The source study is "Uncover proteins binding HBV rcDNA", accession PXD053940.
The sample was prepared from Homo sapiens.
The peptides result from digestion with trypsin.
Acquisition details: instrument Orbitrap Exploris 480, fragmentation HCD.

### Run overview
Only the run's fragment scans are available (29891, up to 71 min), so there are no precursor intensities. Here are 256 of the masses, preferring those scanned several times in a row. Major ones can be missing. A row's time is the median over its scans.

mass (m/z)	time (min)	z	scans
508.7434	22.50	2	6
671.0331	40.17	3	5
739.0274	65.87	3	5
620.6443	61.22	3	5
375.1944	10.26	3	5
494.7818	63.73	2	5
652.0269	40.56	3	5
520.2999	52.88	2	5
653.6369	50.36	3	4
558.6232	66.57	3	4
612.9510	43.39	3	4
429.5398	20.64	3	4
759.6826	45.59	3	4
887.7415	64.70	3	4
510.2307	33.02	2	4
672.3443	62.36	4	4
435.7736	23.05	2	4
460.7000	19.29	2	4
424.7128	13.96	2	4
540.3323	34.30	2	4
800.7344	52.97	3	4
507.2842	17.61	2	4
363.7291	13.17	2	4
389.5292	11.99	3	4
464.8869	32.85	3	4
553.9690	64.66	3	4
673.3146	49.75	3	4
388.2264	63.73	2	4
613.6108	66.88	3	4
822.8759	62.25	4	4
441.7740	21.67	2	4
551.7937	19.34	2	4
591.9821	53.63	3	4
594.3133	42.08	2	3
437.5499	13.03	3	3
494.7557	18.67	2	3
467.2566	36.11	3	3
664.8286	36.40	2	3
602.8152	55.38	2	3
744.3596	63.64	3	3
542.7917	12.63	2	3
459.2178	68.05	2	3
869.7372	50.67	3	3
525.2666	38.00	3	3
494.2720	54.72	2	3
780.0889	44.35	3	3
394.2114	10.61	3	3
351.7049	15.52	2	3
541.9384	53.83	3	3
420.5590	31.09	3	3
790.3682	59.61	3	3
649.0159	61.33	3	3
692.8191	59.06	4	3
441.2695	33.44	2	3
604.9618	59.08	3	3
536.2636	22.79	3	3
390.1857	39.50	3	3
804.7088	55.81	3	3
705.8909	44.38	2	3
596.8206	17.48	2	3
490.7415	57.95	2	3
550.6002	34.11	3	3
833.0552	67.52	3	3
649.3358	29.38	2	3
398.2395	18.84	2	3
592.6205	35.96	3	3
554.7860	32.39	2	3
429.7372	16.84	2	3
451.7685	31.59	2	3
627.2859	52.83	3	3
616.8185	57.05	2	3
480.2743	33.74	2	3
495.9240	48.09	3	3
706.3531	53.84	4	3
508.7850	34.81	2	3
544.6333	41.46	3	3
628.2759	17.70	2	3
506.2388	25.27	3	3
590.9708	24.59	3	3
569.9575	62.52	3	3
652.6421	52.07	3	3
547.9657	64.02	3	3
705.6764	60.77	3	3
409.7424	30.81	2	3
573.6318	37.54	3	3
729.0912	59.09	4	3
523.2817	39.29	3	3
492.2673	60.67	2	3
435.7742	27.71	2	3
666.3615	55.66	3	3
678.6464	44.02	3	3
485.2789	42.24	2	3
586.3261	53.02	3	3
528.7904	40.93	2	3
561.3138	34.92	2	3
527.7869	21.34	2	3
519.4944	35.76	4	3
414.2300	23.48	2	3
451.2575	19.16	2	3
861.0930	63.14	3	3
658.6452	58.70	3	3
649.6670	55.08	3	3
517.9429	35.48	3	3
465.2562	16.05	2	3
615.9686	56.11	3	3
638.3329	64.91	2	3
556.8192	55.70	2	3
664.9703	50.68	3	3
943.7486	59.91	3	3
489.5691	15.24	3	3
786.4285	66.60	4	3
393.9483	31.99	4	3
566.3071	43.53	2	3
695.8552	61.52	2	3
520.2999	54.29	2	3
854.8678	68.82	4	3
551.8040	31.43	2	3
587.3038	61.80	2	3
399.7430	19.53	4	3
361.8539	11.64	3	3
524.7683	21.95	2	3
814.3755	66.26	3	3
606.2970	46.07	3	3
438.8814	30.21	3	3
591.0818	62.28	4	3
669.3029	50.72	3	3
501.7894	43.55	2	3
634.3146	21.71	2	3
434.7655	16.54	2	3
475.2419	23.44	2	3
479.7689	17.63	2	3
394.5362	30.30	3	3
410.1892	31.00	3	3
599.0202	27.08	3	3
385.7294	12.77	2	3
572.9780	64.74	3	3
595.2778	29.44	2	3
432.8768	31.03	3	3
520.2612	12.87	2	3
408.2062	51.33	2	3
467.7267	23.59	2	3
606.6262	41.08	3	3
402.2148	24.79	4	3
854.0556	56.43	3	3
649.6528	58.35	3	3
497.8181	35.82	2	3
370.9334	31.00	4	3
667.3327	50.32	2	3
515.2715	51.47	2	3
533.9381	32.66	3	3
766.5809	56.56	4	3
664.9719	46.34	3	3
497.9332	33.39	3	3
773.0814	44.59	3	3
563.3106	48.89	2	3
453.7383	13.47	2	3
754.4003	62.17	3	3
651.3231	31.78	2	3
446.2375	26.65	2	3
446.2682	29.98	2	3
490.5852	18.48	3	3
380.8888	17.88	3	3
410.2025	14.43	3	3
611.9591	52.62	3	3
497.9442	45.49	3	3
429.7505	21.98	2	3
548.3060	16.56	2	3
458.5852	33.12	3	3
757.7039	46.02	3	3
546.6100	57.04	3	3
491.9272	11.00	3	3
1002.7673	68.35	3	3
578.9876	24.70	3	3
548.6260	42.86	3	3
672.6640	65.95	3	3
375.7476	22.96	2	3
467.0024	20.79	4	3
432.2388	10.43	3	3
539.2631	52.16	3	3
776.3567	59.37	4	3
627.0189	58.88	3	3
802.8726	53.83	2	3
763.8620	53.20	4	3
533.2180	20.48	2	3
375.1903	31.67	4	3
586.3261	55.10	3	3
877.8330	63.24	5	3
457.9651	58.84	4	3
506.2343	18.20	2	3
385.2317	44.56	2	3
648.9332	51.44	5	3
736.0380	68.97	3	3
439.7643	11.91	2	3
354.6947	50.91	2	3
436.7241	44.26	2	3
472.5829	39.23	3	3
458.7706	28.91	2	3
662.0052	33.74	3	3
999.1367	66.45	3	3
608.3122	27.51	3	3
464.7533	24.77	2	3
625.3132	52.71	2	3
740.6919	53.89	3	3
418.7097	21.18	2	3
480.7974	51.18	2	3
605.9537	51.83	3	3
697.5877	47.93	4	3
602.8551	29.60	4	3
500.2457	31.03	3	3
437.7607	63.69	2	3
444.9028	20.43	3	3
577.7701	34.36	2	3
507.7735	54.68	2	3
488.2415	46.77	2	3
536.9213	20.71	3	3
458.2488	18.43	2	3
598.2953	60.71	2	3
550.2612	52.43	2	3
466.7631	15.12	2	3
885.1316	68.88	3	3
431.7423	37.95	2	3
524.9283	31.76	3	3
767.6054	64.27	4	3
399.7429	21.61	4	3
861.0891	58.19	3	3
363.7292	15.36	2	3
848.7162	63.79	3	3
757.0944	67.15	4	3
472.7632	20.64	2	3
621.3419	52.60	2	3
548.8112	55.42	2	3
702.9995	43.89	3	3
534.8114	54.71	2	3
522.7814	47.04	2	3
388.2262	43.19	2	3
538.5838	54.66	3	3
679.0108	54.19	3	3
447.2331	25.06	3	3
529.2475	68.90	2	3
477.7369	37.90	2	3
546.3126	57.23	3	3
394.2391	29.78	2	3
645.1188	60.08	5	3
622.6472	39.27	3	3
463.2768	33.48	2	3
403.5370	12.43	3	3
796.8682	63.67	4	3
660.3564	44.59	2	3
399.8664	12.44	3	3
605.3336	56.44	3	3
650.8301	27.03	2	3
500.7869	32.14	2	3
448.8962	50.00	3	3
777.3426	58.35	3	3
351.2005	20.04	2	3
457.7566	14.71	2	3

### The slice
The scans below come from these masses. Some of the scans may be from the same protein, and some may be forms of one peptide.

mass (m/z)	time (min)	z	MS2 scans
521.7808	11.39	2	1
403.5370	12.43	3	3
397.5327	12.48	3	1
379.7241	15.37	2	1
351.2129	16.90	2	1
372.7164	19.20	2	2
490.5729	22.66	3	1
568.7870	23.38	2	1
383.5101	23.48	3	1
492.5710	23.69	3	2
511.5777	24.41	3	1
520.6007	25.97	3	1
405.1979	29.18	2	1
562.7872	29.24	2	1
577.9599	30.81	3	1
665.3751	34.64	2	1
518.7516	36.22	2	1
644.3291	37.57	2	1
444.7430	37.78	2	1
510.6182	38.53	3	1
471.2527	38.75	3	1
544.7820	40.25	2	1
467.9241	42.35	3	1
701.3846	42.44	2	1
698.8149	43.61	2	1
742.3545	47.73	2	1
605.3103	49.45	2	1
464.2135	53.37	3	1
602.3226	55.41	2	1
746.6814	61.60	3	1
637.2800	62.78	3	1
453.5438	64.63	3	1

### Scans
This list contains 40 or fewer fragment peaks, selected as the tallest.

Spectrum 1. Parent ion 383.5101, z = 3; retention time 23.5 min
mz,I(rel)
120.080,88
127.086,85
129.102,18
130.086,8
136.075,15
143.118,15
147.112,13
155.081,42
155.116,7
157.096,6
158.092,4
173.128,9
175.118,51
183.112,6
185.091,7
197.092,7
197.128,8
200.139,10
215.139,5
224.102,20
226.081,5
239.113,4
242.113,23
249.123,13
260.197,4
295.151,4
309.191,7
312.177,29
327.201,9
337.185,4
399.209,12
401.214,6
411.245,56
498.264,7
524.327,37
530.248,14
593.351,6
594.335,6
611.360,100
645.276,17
Ranking:
* FENLDMSHR: very strong, 99%
From: RNA-binding protein 15 (RBM15, Q96T37)
Matched peaks:
- 175.12: y_1
- 312.18: y_2
- 399.21: y_3
- 530.25: y_4
- 645.28: y_5
- 158.09: y_1-NH3
- 295.15: y_2-NH3
- 249.12: a_2
- 120.08: imm(F)

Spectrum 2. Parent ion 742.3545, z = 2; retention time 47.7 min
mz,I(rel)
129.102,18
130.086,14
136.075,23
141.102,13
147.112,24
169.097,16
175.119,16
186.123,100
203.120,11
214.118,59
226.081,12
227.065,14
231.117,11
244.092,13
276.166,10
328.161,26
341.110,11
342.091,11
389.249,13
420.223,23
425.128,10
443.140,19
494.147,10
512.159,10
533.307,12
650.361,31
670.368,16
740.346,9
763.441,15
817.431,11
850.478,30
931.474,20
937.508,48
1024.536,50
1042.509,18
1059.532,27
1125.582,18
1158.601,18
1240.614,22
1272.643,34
Ranking:
* QDDTSSSINFLTR: very strong, 99%
From: DNA polymerase beta (POLB, P06746)
Matched peaks:
- 175.12: y_1
- 276.17: y_2
- 389.25: y_3
- 650.36: y_5
- 763.44: y_6
- 850.48: y_7
- 937.51: y_8
- 1024.54: y_9
- 1125.58: y_10
- 1240.61: y_11
- 244.09: b_2
- 226.08: b_2-H2O
- 227.07: b_2-NH3
- 341.11: b_3-H2O
- 342.09: b_3-NH3
- 443.14: b_4-NH3

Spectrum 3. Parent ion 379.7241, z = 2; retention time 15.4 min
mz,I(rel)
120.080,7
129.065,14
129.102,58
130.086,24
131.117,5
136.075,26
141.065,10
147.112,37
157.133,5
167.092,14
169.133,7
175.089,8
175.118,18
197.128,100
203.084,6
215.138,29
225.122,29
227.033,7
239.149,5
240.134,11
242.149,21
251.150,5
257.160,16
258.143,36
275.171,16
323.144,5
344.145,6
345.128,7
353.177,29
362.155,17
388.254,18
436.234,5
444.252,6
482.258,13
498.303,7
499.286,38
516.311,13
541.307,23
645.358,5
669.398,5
Ranking:
* (cam)-ALELGAK: strong, 85%
* something else: very weak, 15%
From: DNA repair protein XRCC1 (XRCC1, P18887) (or a close relative)
Matched peaks:
- 147.11: y_1
- 275.17: y_3
- 388.25: y_4
- 129.07: b_1
- 242.15: b_2
- 129.10: y_1-H2O
- 130.09: y_1-NH3
- 257.16: y_3-H2O
- 258.14: y_3-NH3
- 499.29: y_5-H2O
- 353.18: b_3-H2O

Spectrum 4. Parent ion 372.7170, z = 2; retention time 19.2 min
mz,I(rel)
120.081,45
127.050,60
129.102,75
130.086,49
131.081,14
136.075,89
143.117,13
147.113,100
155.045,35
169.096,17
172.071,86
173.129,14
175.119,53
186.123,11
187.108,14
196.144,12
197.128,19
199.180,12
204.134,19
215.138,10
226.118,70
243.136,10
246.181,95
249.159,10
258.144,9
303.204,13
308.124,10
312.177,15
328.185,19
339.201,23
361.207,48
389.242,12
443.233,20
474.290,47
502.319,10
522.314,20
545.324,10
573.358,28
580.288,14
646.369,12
Ranking:
* GNVLDVK: very strong, 99%
From: Coronin-2A (CORO2A, Q92828)
Matched peaks:
- 147.11: y_1
- 246.18: y_2
- 361.21: y_3
- 474.29: y_4
- 573.36: y_5
- 172.07: b_2
- 129.10: y_1-H2O
- 130.09: y_1-NH3
- 155.05: b_2-NH3
- 328.19: VLD internal

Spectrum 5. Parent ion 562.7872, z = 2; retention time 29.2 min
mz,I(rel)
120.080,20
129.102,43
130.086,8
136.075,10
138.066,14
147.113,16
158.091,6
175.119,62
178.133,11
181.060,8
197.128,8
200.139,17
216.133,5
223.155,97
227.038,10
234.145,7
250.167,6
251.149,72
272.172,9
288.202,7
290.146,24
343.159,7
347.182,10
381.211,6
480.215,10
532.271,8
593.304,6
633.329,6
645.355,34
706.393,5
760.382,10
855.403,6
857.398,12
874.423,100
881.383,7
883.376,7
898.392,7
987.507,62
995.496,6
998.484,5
Ranking:
* HLNDLLEDR: very strong, 99%
From: Chromosome-associated kinesin KIF4A (KIF4A, O95239) (or a close relative)
Matched peaks:
- 175.12: y_1
- 290.15: y_2
- 532.27: y_4
- 645.36: y_5
- 760.38: y_6
- 874.42: y_7
- 987.51: y_8
- 251.15: b_2
- 480.22: b_4
- 593.30: b_5
- 158.09: y_1-NH3
- 857.40: y_7-NH3
- 347.18: b_3-H2O
- 223.16: a_2
- 343.16: LND internal

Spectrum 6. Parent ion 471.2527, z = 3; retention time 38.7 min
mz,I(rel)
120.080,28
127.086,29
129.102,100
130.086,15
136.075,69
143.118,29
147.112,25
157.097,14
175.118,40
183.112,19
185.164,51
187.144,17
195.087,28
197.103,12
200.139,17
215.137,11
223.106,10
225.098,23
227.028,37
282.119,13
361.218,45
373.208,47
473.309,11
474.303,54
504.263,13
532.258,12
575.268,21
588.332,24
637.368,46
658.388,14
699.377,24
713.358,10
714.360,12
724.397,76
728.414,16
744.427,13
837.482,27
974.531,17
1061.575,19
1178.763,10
Ranking:
* (carb)-LGHSHLSYLSVR: moderate, 80%
* something else: very weak, 20%
From: Galectin-2 (LGALS2, P05162), if the peptide is right
Matched peaks:
- 175.12: y_1
- 361.22: y_3
- 474.30: y_4
- 637.37: y_5
- 724.40: y_6
- 837.48: y_7
- 974.53: y_8
- 1061.58: y_9
- 157.10: b_1
- 575.27: b_5
- 129.10: a_1
- 195.09: GH internal
- 197.10: HS-CO internal
- 225.10: HS internal
- 282.12: GHS internal
- 136.08: imm(Y)

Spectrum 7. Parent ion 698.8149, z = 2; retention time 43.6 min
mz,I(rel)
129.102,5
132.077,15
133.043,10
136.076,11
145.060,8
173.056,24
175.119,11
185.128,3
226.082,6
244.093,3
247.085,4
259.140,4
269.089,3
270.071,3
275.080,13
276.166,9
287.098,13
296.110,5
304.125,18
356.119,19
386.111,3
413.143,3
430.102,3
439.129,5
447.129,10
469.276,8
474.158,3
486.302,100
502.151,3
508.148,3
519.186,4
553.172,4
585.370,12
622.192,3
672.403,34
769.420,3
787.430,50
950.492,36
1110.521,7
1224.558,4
Ranking:
* (carb)-ENC(cam)YDSVPITR: strong, 90%
From: Coronin-2A (CORO2A, Q92828)
Matched peaks:
- 175.12: y_1
- 276.17: y_2
- 486.30: y_4
- 585.37: y_5
- 672.40: y_6
- 787.43: y_7
- 950.49: y_8
- 1110.52: y_9
- 1224.56: y_10
- 173.06: b_1
- 287.10: b_2
- 447.13: b_3
- 259.14: y_2-NH3
- 469.28: y_4-NH3
- 769.42: y_7-H2O
- 269.09: b_2-H2O
- 270.07: b_2-NH3
- 430.10: b_3-NH3
- 145.06: a_1
- 247.09: NC(cam)-CO internal
- 275.08: NC(cam) internal
- 439.13: C(cam)YD internal
- 553.17: NC(cam)YD internal
- 133.04: imm(C(cam))
- 136.08: imm(Y)

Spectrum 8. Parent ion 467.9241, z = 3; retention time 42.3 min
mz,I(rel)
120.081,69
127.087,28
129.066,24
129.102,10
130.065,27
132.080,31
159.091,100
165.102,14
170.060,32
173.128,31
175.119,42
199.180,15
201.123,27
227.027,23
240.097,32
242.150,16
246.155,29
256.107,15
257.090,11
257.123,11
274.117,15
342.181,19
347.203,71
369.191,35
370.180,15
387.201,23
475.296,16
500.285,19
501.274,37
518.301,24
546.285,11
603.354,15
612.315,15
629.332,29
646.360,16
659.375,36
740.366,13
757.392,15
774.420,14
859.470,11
Ranking:
* WSLLQQQK(carb)TAR: strong, 90%
From: Keratin, type II cytoskeletal 8 (KRT8, P05787) (or a close relative)
Matched peaks:
- 175.12: y_1
- 246.16: y_2
- 347.20: y_3
- 518.30: y_4
- 646.36: y_5
- 774.42: y_6
- 274.12: b_2
- 387.20: b_3
- 500.29: b_4
- 165.10: y_3-H2O 2+
- 501.27: y_4-NH3
- 629.33: y_5-NH3
- 757.39: y_6-NH3
- 256.11: b_2-H2O
- 369.19: b_3-H2O
- 173.13: SL-CO internal
- 201.12: SL internal
- 242.15: LQ internal
- 257.12: QQ internal
- 159.09: imm(W)

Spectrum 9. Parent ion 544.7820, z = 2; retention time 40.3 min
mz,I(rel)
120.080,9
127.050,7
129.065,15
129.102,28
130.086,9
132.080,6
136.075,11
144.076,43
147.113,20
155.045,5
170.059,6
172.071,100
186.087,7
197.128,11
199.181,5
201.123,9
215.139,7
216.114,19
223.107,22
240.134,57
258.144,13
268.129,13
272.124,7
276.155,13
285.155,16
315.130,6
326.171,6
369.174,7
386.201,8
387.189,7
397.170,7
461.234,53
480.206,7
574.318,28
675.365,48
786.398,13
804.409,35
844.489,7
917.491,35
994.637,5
Ranking:
* (carb)-QLETLGQEK: moderate, 80%
* something else: very weak, 20%
From: Keratin, type II cytoskeletal 8 (KRT8, P05787) (or a close relative), if the peptide is right
Matched peaks:
- 147.11: y_1
- 276.16: y_2
- 461.23: y_4
- 574.32: y_5
- 675.37: y_6
- 804.41: y_7
- 917.49: y_8
- 172.07: b_1
- 285.16: b_2
- 129.10: y_1-H2O
- 130.09: y_1-NH3
- 258.14: y_2-H2O
- 387.19: y_3-NH3
- 786.40: y_7-H2O
- 268.13: b_2-NH3
- 397.17: b_3-NH3
- 144.08: a_1
- 386.20: a_3
- 186.09: GQ internal
- 197.13: TL-H2O internal
- 215.14: TL internal
- 315.13: GQE internal

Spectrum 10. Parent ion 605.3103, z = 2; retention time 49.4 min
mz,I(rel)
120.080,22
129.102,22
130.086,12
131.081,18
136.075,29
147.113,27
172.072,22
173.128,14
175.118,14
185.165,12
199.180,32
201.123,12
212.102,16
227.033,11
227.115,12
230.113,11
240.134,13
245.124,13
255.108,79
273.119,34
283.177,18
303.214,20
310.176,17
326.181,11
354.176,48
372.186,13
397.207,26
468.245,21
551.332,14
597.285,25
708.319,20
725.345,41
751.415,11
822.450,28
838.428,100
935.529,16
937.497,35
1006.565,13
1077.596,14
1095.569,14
Ranking:
* (carb)-AGTVLQEASYK: strong, 90%
From: Coronin-2A (CORO2A, Q92828)
Matched peaks:
- 147.11: y_1
- 310.18: y_2
- 397.21: y_3
- 468.25: y_4
- 597.29: y_5
- 725.35: y_6
- 838.43: y_7
- 937.50: y_8
- 1095.57: y_10
- 172.07: b_2
- 273.12: b_3
- 372.19: b_4
- 129.10: y_1-H2O
- 130.09: y_1-NH3
- 708.32: y_6-NH3
- 255.11: b_3-H2O
- 354.18: b_4-H2O
- 245.12: a_3
- 173.13: TV-CO internal
- 201.12: TV internal
- 136.08: imm(Y)

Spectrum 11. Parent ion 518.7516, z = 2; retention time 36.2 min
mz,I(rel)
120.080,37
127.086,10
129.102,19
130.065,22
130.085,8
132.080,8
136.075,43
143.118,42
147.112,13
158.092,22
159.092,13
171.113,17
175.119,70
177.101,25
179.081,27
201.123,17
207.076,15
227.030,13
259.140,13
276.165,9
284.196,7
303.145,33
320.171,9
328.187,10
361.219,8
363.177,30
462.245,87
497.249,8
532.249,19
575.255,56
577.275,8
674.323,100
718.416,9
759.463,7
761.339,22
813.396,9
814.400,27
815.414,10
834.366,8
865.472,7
Ranking:
* (carb)-YRPDWTR: strong, 90%
From: DNA repair protein XRCC1 (XRCC1, P18887)
Matched peaks:
- 175.12: y_1
- 276.17: y_2
- 462.25: y_3
- 577.28: y_4
- 674.32: y_5
- 207.08: b_1
- 363.18: b_2
- 575.26: b_4
- 761.34: b_5
- 158.09: y_1-NH3
- 259.14: y_2-NH3
- 813.40: y_6-NH3
- 179.08: a_1
- 136.08: imm(Y)
- 159.09: imm(W)

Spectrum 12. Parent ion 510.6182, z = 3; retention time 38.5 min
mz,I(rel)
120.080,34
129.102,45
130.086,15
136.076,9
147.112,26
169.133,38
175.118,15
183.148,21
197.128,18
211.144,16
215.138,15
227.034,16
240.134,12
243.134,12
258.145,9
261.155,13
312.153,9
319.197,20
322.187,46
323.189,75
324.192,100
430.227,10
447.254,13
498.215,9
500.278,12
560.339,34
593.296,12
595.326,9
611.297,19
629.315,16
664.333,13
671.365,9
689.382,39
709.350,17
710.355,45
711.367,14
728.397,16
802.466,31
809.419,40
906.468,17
Ranking:
* EKEELVLELQTAK: very strong, 99%
From: Chromosome-associated kinesin KIF4A (KIF4A, O95239)
Matched peaks:
- 147.11: y_1
- 319.20: y_3
- 447.25: y_4
- 560.34: y_5
- 689.38: y_6
- 802.47: y_7
- 258.15: b_2
- 629.32: b_5
- 129.10: y_1-H2O
- 130.09: y_1-NH3
- 430.23: y_4-NH3
- 671.37: y_6-H2O
- 240.13: b_2-H2O
- 498.22: b_4-H2O
- 611.30: b_5-H2O
- 711.37: b_6-NH3

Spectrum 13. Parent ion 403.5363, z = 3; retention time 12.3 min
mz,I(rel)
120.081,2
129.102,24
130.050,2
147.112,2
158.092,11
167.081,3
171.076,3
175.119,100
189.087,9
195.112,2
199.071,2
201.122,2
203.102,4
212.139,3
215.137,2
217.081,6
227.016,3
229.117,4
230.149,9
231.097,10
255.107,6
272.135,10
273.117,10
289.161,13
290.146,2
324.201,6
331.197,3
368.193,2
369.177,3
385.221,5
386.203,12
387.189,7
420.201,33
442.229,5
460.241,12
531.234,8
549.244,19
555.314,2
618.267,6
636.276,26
Ranking:
* TKTEISEMNR: very strong, 98%
From: Keratin, type II cytoskeletal 8 (KRT8, P05787) (or a close relative)
Matched peaks:
- 175.12: y_1
- 289.16: y_2
- 420.20: y_3
- 549.24: y_4
- 636.28: y_5
- 230.15: b_2
- 331.20: b_3
- 460.24: b_4
- 158.09: y_1-NH3
- 272.14: y_2-NH3
- 531.23: y_4-H2O
- 618.27: y_5-H2O
- 212.14: b_2-H2O
- 442.23: b_4-H2O
- 555.31: b_5-H2O
- 189.09: SE-CO internal
- 199.07: SE-H2O internal
- 201.12: IS internal
- 203.10: TE-CO internal
- 217.08: SE internal
- 231.10: TE internal

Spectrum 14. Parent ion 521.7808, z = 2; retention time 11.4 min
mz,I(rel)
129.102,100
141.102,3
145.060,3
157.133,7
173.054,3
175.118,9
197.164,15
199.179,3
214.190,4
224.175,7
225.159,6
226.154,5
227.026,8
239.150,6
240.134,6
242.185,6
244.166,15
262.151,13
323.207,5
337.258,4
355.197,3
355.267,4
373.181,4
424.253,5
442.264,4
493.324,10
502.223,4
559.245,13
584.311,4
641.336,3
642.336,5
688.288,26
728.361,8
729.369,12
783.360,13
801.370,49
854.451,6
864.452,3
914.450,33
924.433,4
Ranking:
* KLLEGEE(-h2o)SR: weak, 60%
* KLLEGE(-h2o)ESR: very weak, 25%
* something else: very weak, 15%
The fragments leave the site open.
From: Keratin, type II cytoskeletal 8 (KRT8, P05787) (or a close relative)
Matched peaks, taking the likeliest candidate:
- 175.12: y_1
- 262.15: y_2
- 373.18: y_3
- 502.22: y_4
- 559.25: y_5
- 688.29: y_6
- 801.37: y_7
- 914.45: y_8
- 242.19: b_2
- 355.27: b_3
- 783.36: y_7-H2O
- 224.18: b_2-H2O
- 225.16: b_2-NH3
- 337.26: b_3-H2O
- 214.19: a_2

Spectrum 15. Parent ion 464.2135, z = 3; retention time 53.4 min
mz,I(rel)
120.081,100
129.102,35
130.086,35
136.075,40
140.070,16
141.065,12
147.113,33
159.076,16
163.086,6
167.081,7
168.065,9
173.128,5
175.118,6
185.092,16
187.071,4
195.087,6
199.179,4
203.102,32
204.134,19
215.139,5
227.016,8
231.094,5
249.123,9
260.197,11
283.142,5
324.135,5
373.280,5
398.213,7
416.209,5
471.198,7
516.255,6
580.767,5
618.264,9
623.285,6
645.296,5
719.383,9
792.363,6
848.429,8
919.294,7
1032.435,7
Ranking:
* TEMENEFVLIK with a calcium ion in place of two protons (+37.947 Da) (unlocalised): strong, 90%
From: Keratin, type II cytoskeletal 8 (KRT8, P05787) (or a close relative)
Matched peaks:
- 147.11: y_1
- 260.20: y_2
- 373.28: y_3
- 580.77: y_9 2+
- 645.30: y_10 2+
- 231.09: b_2
- 919.29: b_7
- 129.10: y_1-H2O
- 130.09: y_1-NH3
- 203.10: a_2
- 120.08: imm(F)

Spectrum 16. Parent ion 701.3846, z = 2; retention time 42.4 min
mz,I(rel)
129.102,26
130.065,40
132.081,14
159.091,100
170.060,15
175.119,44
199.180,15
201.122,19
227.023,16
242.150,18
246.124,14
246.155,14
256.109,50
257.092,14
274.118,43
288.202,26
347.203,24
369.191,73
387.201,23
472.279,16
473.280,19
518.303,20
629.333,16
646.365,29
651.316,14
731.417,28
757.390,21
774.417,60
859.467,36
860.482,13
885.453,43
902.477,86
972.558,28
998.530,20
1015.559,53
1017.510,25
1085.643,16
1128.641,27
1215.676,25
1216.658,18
The same neutral mass as scan 8, at another charge and at about the same time. The peaks in common include scan 8's b_2, b_3, y_1, y_2, y_3, y_4, y_5 and y_6.
Ranking:
* WSLLQQQK(carb)TAR: strong, 90%
From: Keratin, type II cytoskeletal 8 (KRT8, P05787) (or a close relative)
Matched peaks:
- 175.12: y_1
- 246.16: y_2
- 347.20: y_3
- 518.30: y_4
- 646.37: y_5
- 774.42: y_6
- 902.48: y_7
- 1015.56: y_8
- 1128.64: y_9
- 1215.68: y_10
- 274.12: b_2
- 387.20: b_3
- 629.33: y_5-NH3
- 757.39: y_6-NH3
- 885.45: y_7-NH3
- 998.53: y_8-NH3
- 256.11: b_2-H2O
- 369.19: b_3-H2O
- 246.12: a_2
- 201.12: SL internal
- 242.15: LQ internal
- 159.09: imm(W)

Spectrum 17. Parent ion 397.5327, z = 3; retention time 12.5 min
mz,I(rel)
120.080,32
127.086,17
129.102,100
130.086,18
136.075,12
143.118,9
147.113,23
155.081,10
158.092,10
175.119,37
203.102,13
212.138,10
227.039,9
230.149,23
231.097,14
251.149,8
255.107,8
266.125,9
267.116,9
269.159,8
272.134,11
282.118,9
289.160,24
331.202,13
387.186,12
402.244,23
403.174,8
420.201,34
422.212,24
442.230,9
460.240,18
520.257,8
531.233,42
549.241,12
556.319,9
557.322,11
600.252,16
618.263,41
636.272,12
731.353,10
Ranking: no confident match

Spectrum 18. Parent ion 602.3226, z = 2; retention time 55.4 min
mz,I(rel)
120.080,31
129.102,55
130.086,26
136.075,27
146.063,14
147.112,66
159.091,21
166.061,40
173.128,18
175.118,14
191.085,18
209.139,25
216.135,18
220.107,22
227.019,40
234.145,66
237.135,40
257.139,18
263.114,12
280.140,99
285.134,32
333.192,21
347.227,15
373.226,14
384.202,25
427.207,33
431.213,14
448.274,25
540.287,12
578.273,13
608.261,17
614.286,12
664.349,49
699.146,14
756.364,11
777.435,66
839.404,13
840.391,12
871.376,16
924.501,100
Ranking:
* (carb)-VHFITDTLSK: strong, 85%
* something else: very weak, 15%
From: DNA polymerase beta (POLB, P06746)
Matched peaks:
- 147.11: y_1
- 234.15: y_2
- 347.23: y_3
- 448.27: y_4
- 664.35: y_6
- 777.44: y_7
- 924.50: y_8
- 280.14: b_2
- 427.21: b_3
- 540.29: b_4
- 756.36: b_6
- 129.10: y_1-H2O
- 130.09: y_1-NH3
- 216.14: y_2-H2O
- 839.40: b_7-H2O
- 257.14: HF-CO internal
- 285.13: HF internal
- 431.21: ITDT internal
- 120.08: imm(F)

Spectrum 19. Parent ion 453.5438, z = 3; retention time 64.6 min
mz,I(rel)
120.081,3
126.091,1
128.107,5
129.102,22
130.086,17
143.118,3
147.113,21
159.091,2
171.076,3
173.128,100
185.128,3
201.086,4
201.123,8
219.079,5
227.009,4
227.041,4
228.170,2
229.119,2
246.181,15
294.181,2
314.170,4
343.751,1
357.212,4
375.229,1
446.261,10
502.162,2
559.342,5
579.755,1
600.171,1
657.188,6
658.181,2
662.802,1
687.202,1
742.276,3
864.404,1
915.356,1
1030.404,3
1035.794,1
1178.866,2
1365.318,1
Ranking:
* SLDMDSIIAEVK, carrying a calcium ion in place of two protons (+37.947 Da) at an undetermined site: strong, 90%
From: Keratin, type II cytoskeletal 8 (KRT8, P05787) (or a close relative)
Matched peaks:
- 147.11: y_1
- 246.18: y_2
- 446.26: y_4
- 559.34: y_5
- 579.76: y_10 2+
- 201.12: b_2
- 687.20: b_6
- 129.10: y_1-H2O
- 130.09: y_1-NH3
- 228.17: y_2-H2O
- 357.21: y_3-H2O
- 173.13: a_2
- 185.13: IA internal
- 201.09: AE internal
- 229.12: EV internal
- 314.17: IAE internal

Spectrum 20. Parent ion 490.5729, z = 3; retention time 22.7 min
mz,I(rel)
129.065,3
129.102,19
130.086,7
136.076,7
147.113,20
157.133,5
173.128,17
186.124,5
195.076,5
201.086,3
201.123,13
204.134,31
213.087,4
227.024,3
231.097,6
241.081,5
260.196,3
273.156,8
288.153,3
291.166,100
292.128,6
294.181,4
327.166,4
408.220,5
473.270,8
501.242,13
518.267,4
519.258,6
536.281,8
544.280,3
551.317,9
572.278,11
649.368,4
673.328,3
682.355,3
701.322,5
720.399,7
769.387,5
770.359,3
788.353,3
Ranking:
* (cam)-SRAEAESMYQIK: moderate, 65%
* something else: very weak, 35%
From: Keratin, type II cytoskeletal 8 (KRT8, P05787) (or a close relative), if the peptide is right
Matched peaks:
- 147.11: y_1
- 260.20: y_2
- 551.32: y_4
- 682.36: y_5
- 769.39: y_6
- 501.24: b_4
- 572.28: b_5
- 701.32: b_6
- 788.35: b_7
- 129.10: y_1-H2O
- 130.09: y_1-NH3
- 544.28: a_5
- 673.33: a_6
- 136.08: imm(Y)

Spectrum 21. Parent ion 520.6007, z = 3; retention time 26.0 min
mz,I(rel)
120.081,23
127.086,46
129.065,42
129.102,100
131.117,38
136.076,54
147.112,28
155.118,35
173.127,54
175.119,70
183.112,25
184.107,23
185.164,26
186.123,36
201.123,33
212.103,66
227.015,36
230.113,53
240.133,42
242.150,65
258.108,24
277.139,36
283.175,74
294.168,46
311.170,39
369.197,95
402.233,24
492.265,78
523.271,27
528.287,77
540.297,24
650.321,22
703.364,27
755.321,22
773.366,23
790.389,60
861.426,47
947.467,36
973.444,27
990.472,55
Ranking:
* AGTVLQEASYK(carb)GHR: strong, 90%
From: Coronin-2A (CORO2A, Q92828)
Matched peaks:
- 175.12: y_1
- 369.20: y_3
- 540.30: y_4
- 703.36: y_5
- 790.39: y_6
- 861.43: y_7
- 990.47: y_8
- 129.07: b_2
- 230.11: b_3
- 294.17: y_2-H2O
- 523.27: y_4-NH3
- 773.37: y_6-NH3
- 973.44: y_8-NH3
- 212.10: b_3-H2O
- 311.17: b_4-H2O
- 173.13: TV-CO internal
- 183.11: TV-H2O internal
- 201.12: TV internal
- 242.15: LQ internal
- 258.11: QE internal
- 136.08: imm(Y)

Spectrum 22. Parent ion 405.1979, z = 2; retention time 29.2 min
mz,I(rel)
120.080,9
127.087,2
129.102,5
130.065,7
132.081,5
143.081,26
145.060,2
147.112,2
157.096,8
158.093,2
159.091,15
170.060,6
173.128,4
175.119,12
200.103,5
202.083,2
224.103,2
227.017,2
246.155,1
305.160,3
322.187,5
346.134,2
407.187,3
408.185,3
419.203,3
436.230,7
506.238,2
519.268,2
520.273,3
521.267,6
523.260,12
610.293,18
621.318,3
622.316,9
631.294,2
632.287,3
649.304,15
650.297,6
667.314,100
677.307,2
Ranking:
* (carb)-VGSSNFR: strong, 85%
* something else: very weak, 15%
From: Keratin, type II cytoskeletal 8 (KRT8, P05787) (or a close relative)
Matched peaks:
- 175.12: y_1
- 322.19: y_2
- 436.23: y_3
- 523.26: y_4
- 610.29: y_5
- 667.31: y_6
- 143.08: b_1
- 200.10: b_2
- 158.09: y_1-NH3
- 305.16: y_2-NH3
- 419.20: y_3-NH3
- 506.24: y_4-NH3
- 649.30: y_6-H2O
- 145.06: GS internal
- 202.08: SN internal
- 346.13: GSSN internal
- 120.08: imm(F)

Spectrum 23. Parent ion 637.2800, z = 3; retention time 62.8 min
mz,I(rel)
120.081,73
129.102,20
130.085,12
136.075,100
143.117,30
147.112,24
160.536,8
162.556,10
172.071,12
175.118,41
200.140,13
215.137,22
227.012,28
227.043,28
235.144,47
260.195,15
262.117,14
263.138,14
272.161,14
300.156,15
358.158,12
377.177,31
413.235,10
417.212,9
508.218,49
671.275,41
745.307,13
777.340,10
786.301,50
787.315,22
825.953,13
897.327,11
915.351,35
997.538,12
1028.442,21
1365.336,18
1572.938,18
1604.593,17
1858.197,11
Ranking:
* YVTAFNGELEDYMSDR: very strong, 99%
From: DNA repair protein XRCC1 (XRCC1, P18887)
Matched peaks:
- 175.12: y_1
- 377.18: y_3
- 508.22: y_4
- 671.28: y_5
- 786.30: y_6
- 915.35: y_7
- 1028.44: y_8
- 263.14: b_2
- 897.33: y_7-H2O
- 417.21: b_4-H2O
- 235.14: a_2
- 172.07: NG internal
- 262.12: FN internal
- 272.16: VTA internal
- 300.16: GEL internal
- 358.16: LED internal
- 120.08: imm(F)
- 136.08: imm(Y)

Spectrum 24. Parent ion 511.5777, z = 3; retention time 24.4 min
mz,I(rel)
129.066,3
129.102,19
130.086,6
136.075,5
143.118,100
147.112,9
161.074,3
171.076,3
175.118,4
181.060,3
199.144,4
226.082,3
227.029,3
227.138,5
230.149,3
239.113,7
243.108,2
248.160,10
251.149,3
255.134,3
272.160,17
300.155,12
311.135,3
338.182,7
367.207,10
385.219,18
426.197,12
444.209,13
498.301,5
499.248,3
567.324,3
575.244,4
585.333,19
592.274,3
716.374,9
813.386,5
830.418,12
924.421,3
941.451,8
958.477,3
Ranking:
* (cam)-LESGMQNMSIHTK: moderate, 75%
* something else: very weak, 25%
From: Keratin, type II cytoskeletal 8 (KRT8, P05787) (or a close relative), if the peptide is right
Matched peaks:
- 147.11: y_1
- 248.16: y_2
- 385.22: y_3
- 498.30: y_4
- 585.33: y_5
- 716.37: y_6
- 830.42: y_7
- 958.48: y_8
- 300.16: b_2
- 444.21: b_4
- 575.24: b_5
- 129.10: y_1-H2O
- 130.09: y_1-NH3
- 230.15: y_2-H2O
- 367.21: y_3-H2O
- 567.32: y_5-H2O
- 813.39: y_7-NH3
- 941.45: y_8-NH3
- 426.20: b_4-H2O
- 143.12: a_1
- 272.16: a_2
- 239.11: HT internal
- 243.11: QN internal
- 251.15: IH internal
- 338.18: SIH internal

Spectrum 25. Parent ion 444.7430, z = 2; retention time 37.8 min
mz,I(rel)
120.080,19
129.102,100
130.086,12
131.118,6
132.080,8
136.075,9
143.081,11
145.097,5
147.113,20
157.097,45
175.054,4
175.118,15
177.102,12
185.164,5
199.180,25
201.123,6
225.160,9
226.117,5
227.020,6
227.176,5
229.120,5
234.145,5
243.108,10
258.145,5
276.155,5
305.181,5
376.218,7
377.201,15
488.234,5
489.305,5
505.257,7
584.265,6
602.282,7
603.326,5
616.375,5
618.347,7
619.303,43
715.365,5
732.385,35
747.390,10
Ranking:
* (carb)-LLNQTEK: strong, 90%
From: Coronin-2A (CORO2A, Q92828)
Matched peaks:
- 147.11: y_1
- 276.16: y_2
- 377.20: y_3
- 505.26: y_4
- 619.30: y_5
- 732.39: y_6
- 157.10: b_1
- 130.09: y_1-NH3
- 258.15: y_2-H2O
- 488.23: y_4-NH3
- 602.28: y_5-NH3
- 715.37: y_6-NH3
- 129.10: a_1
- 243.11: NQ internal

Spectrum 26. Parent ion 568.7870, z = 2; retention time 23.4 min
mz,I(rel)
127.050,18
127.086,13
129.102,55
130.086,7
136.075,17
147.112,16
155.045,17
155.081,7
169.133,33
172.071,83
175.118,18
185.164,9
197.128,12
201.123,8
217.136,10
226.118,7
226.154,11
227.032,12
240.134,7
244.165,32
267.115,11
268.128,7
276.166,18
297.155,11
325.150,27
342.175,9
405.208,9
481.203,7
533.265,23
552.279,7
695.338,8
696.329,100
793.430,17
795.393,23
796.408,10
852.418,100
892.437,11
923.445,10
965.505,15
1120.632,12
Ranking:
* GNLGVYQETR: very strong, 99%
From: CD2 antigen cytoplasmic tail-binding protein 2 (CD2BP2, O95400)
Matched peaks:
- 175.12: y_1
- 276.17: y_2
- 405.21: y_3
- 533.27: y_4
- 696.33: y_5
- 795.39: y_6
- 852.42: y_7
- 965.51: y_8
- 172.07: b_2
- 342.18: b_4
- 155.05: b_2-NH3
- 268.13: b_3-NH3
- 325.15: b_4-NH3
- 136.08: imm(Y)

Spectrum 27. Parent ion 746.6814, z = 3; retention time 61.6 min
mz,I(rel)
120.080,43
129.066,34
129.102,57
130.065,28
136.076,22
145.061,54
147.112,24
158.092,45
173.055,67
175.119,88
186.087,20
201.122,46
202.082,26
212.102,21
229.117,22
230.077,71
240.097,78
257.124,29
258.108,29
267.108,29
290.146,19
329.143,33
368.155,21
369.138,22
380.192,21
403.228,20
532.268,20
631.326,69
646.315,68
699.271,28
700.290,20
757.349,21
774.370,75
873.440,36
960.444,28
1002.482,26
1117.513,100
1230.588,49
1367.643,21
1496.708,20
Ranking: unassigned

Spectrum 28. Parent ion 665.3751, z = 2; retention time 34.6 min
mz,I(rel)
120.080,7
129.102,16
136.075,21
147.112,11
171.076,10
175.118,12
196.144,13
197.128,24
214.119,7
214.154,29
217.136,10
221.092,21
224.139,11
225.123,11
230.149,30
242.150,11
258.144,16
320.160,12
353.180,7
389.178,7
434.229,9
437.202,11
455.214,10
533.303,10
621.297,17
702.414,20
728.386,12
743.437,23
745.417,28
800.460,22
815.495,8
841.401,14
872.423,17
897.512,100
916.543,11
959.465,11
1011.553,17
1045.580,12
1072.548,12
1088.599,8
Ranking: no confident match

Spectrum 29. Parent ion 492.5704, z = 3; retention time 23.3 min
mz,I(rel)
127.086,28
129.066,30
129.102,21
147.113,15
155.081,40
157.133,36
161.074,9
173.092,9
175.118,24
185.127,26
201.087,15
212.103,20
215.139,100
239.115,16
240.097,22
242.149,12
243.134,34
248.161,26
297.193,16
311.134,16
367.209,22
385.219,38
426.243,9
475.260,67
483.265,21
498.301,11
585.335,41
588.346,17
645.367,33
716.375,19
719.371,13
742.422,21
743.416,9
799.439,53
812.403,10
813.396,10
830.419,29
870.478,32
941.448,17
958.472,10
Ranking:
* LESGMQNMSIHTK: very strong, 99%
From: Keratin, type II cytoskeletal 8 (KRT8, P05787) (or a close relative)
Matched peaks:
- 147.11: y_1
- 248.16: y_2
- 385.22: y_3
- 498.30: y_4
- 585.34: y_5
- 716.38: y_6
- 830.42: y_7
- 958.47: y_8
- 243.13: b_2
- 129.10: y_1-H2O
- 367.21: y_3-H2O
- 812.40: y_7-H2O
- 813.40: y_7-NH3
- 941.45: y_8-NH3
- 215.14: a_2

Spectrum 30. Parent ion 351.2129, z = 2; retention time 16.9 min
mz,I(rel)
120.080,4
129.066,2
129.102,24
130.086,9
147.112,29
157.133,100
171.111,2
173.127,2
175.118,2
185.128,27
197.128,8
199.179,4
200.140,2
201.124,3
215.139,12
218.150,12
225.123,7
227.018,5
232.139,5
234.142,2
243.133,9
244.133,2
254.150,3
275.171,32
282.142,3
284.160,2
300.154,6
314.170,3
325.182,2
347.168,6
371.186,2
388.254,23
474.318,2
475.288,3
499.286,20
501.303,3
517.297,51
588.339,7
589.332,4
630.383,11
Compared with scan 3, the neutral mass is about 57.02 Da lighter. The peaks in common include scan 3's y_1, y_3 and y_4. Shifted by that mass: that scan's b_2 to 185.13.
Ranking:
* ALELGAK: very strong, 99%
From: DNA repair protein XRCC1 (XRCC1, P18887) (or a close relative)
Matched peaks:
- 147.11: y_1
- 218.15: y_2
- 275.17: y_3
- 388.25: y_4
- 517.30: y_5
- 630.38: y_6
- 185.13: b_2
- 314.17: b_3
- 129.10: y_1-H2O
- 130.09: y_1-NH3
- 200.14: y_2-H2O
- 201.12: y_2-NH3
- 499.29: y_5-H2O
- 157.13: a_2
- 129.07: GA internal
- 171.11: LG internal
- 215.14: LE-CO internal
- 225.12: LE-H2O internal
- 243.13: LE internal
- 282.14: ELG-H2O internal
- 300.15: ELG internal

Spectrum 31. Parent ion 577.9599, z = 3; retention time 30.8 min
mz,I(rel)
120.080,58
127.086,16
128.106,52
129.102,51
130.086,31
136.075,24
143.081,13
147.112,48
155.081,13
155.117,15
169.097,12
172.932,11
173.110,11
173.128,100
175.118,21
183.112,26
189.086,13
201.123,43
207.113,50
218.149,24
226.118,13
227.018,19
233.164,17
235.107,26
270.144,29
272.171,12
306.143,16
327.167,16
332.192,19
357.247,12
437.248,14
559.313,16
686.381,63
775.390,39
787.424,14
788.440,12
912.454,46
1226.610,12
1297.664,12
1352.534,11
Ranking:
* VTSFASNLHTDNLNAK: very strong, 99%
From: Protein cordon-bleu (COBL, O75128)
Matched peaks:
- 147.11: y_1
- 218.15: y_2
- 332.19: y_3
- 559.31: y_5
- 775.39: y_7
- 912.45: y_8
- 1226.61: y_11
- 201.12: b_2
- 129.10: y_1-H2O
- 130.09: y_1-NH3
- 183.11: b_2-H2O
- 270.14: b_3-H2O
- 173.13: a_2
- 189.09: TS internal
- 207.11: SF-CO internal
- 235.11: SF internal
- 306.14: SFA internal
- 120.08: imm(F)

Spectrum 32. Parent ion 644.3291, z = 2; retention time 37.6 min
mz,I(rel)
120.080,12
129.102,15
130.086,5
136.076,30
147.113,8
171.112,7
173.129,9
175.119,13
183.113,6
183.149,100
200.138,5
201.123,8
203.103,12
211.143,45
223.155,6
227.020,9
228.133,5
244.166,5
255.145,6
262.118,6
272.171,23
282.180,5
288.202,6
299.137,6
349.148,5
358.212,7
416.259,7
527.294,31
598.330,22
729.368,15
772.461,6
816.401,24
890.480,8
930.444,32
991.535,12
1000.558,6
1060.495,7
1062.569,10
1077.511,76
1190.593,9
Ranking:
* PIFNSMAPASPR: very strong, 99%
From: Coronin-2A (CORO2A, Q92828)
Matched peaks:
- 175.12: y_1
- 272.17: y_2
- 527.29: y_5
- 598.33: y_6
- 729.37: y_7
- 816.40: y_8
- 930.44: y_9
- 1077.51: y_10
- 1190.59: y_11
- 211.14: b_2
- 358.21: b_3
- 255.15: y_2-NH3
- 1060.50: y_10-NH3
- 183.15: a_2
- 262.12: FN internal
- 349.15: FNS internal
- 120.08: imm(F)

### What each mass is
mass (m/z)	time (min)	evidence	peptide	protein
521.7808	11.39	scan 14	KLLEGEE(-h2o)SR (site uncertain)	KRT8 (or a close relative)
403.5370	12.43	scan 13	TKTEISEMNR	KRT8 (or a close relative)
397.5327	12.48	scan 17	unassigned	-
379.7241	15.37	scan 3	(cam)-ALELGAK	XRCC1 (or a close relative)
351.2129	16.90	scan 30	ALELGAK	XRCC1 (or a close relative)
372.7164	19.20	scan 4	GNVLDVK	CORO2A
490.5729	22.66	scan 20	(cam)-SRAEAESMYQIK (uncertain)	KRT8 (or a close relative), if the peptide is right
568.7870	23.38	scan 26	GNLGVYQETR	CD2BP2
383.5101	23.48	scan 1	FENLDMSHR	RBM15
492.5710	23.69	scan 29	LESGMQNMSIHTK	KRT8 (or a close relative)
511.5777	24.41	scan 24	(cam)-LESGMQNMSIHTK (uncertain)	KRT8 (or a close relative), if the peptide is right
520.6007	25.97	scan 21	AGTVLQEASYK(carb)GHR	CORO2A
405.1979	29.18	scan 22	(carb)-VGSSNFR	KRT8 (or a close relative)
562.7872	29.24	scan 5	HLNDLLEDR	KIF4A (or a close relative)
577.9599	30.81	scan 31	VTSFASNLHTDNLNAK	COBL
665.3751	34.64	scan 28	unassigned	-
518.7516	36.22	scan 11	(carb)-YRPDWTR	XRCC1
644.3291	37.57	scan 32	PIFNSMAPASPR	CORO2A
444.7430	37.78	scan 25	(carb)-LLNQTEK	CORO2A
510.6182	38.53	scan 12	EKEELVLELQTAK	KIF4A
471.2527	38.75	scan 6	(carb)-LGHSHLSYLSVR (uncertain)	LGALS2, if the peptide is right
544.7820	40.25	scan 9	(carb)-QLETLGQEK (uncertain)	KRT8 (or a close relative), if the peptide is right
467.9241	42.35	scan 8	WSLLQQQK(carb)TAR	KRT8 (or a close relative)
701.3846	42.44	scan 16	WSLLQQQK(carb)TAR	KRT8 (or a close relative)
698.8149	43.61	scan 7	(carb)-ENC(cam)YDSVPITR	CORO2A
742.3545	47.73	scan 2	QDDTSSSINFLTR	POLB
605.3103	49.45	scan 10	(carb)-AGTVLQEASYK	CORO2A
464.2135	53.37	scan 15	TEMENEFVLIK, carrying a calcium ion in place of two protons (+37.947 Da) at an undetermined site	KRT8 (or a close relative)
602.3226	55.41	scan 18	(carb)-VHFITDTLSK	POLB
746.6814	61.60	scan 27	unassigned	-
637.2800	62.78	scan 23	YVTAFNGELEDYMSDR	XRCC1
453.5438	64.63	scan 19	SLDMDSIIAEVK and a calcium ion in place of two protons (+37.947 Da), position not fixed by the fragments	KRT8 (or a close relative)

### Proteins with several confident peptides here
- Scans 2 and 18: 2 peptides of DNA polymerase beta (POLB, P06746). These scans cover residues 90-102 and 221-230 of its 335 residues.
- Scans 3, 11, 23 and 30: 3 peptides of DNA repair protein XRCC1 (XRCC1, P18887). These scans cover residues 342-355 and 565-580 of its 633 residues. 1 of the peptides could also come from a close relative.
- Scans 4, 7, 10, 21, 25 and 32: 6 peptides of Coronin-2A (CORO2A, Q92828). These scans cover residues 23-33, 83-89, 211-224 and 414-432 of its 525 residues.
- Scans 5 and 12: 2 peptides of Chromosome-associated kinesin KIF4A (KIF4A, O95239). These scans cover residues 574-586 and 763-771 of its 1232 residues. 1 of the peptides could also come from a close relative.
- Scans 8, 13, 14, 15, 16, 19, 22 and 29: 7 peptides of Keratin, type II cytoskeletal 8 (KRT8, P05787). These scans cover residues 41-47, 123-133, 187-197, 253-264, 303-312 and 393-414 of its 483 residues. 1 of the peptides could also come from a close relative. Scans 9, 20 and 24 may belong here too.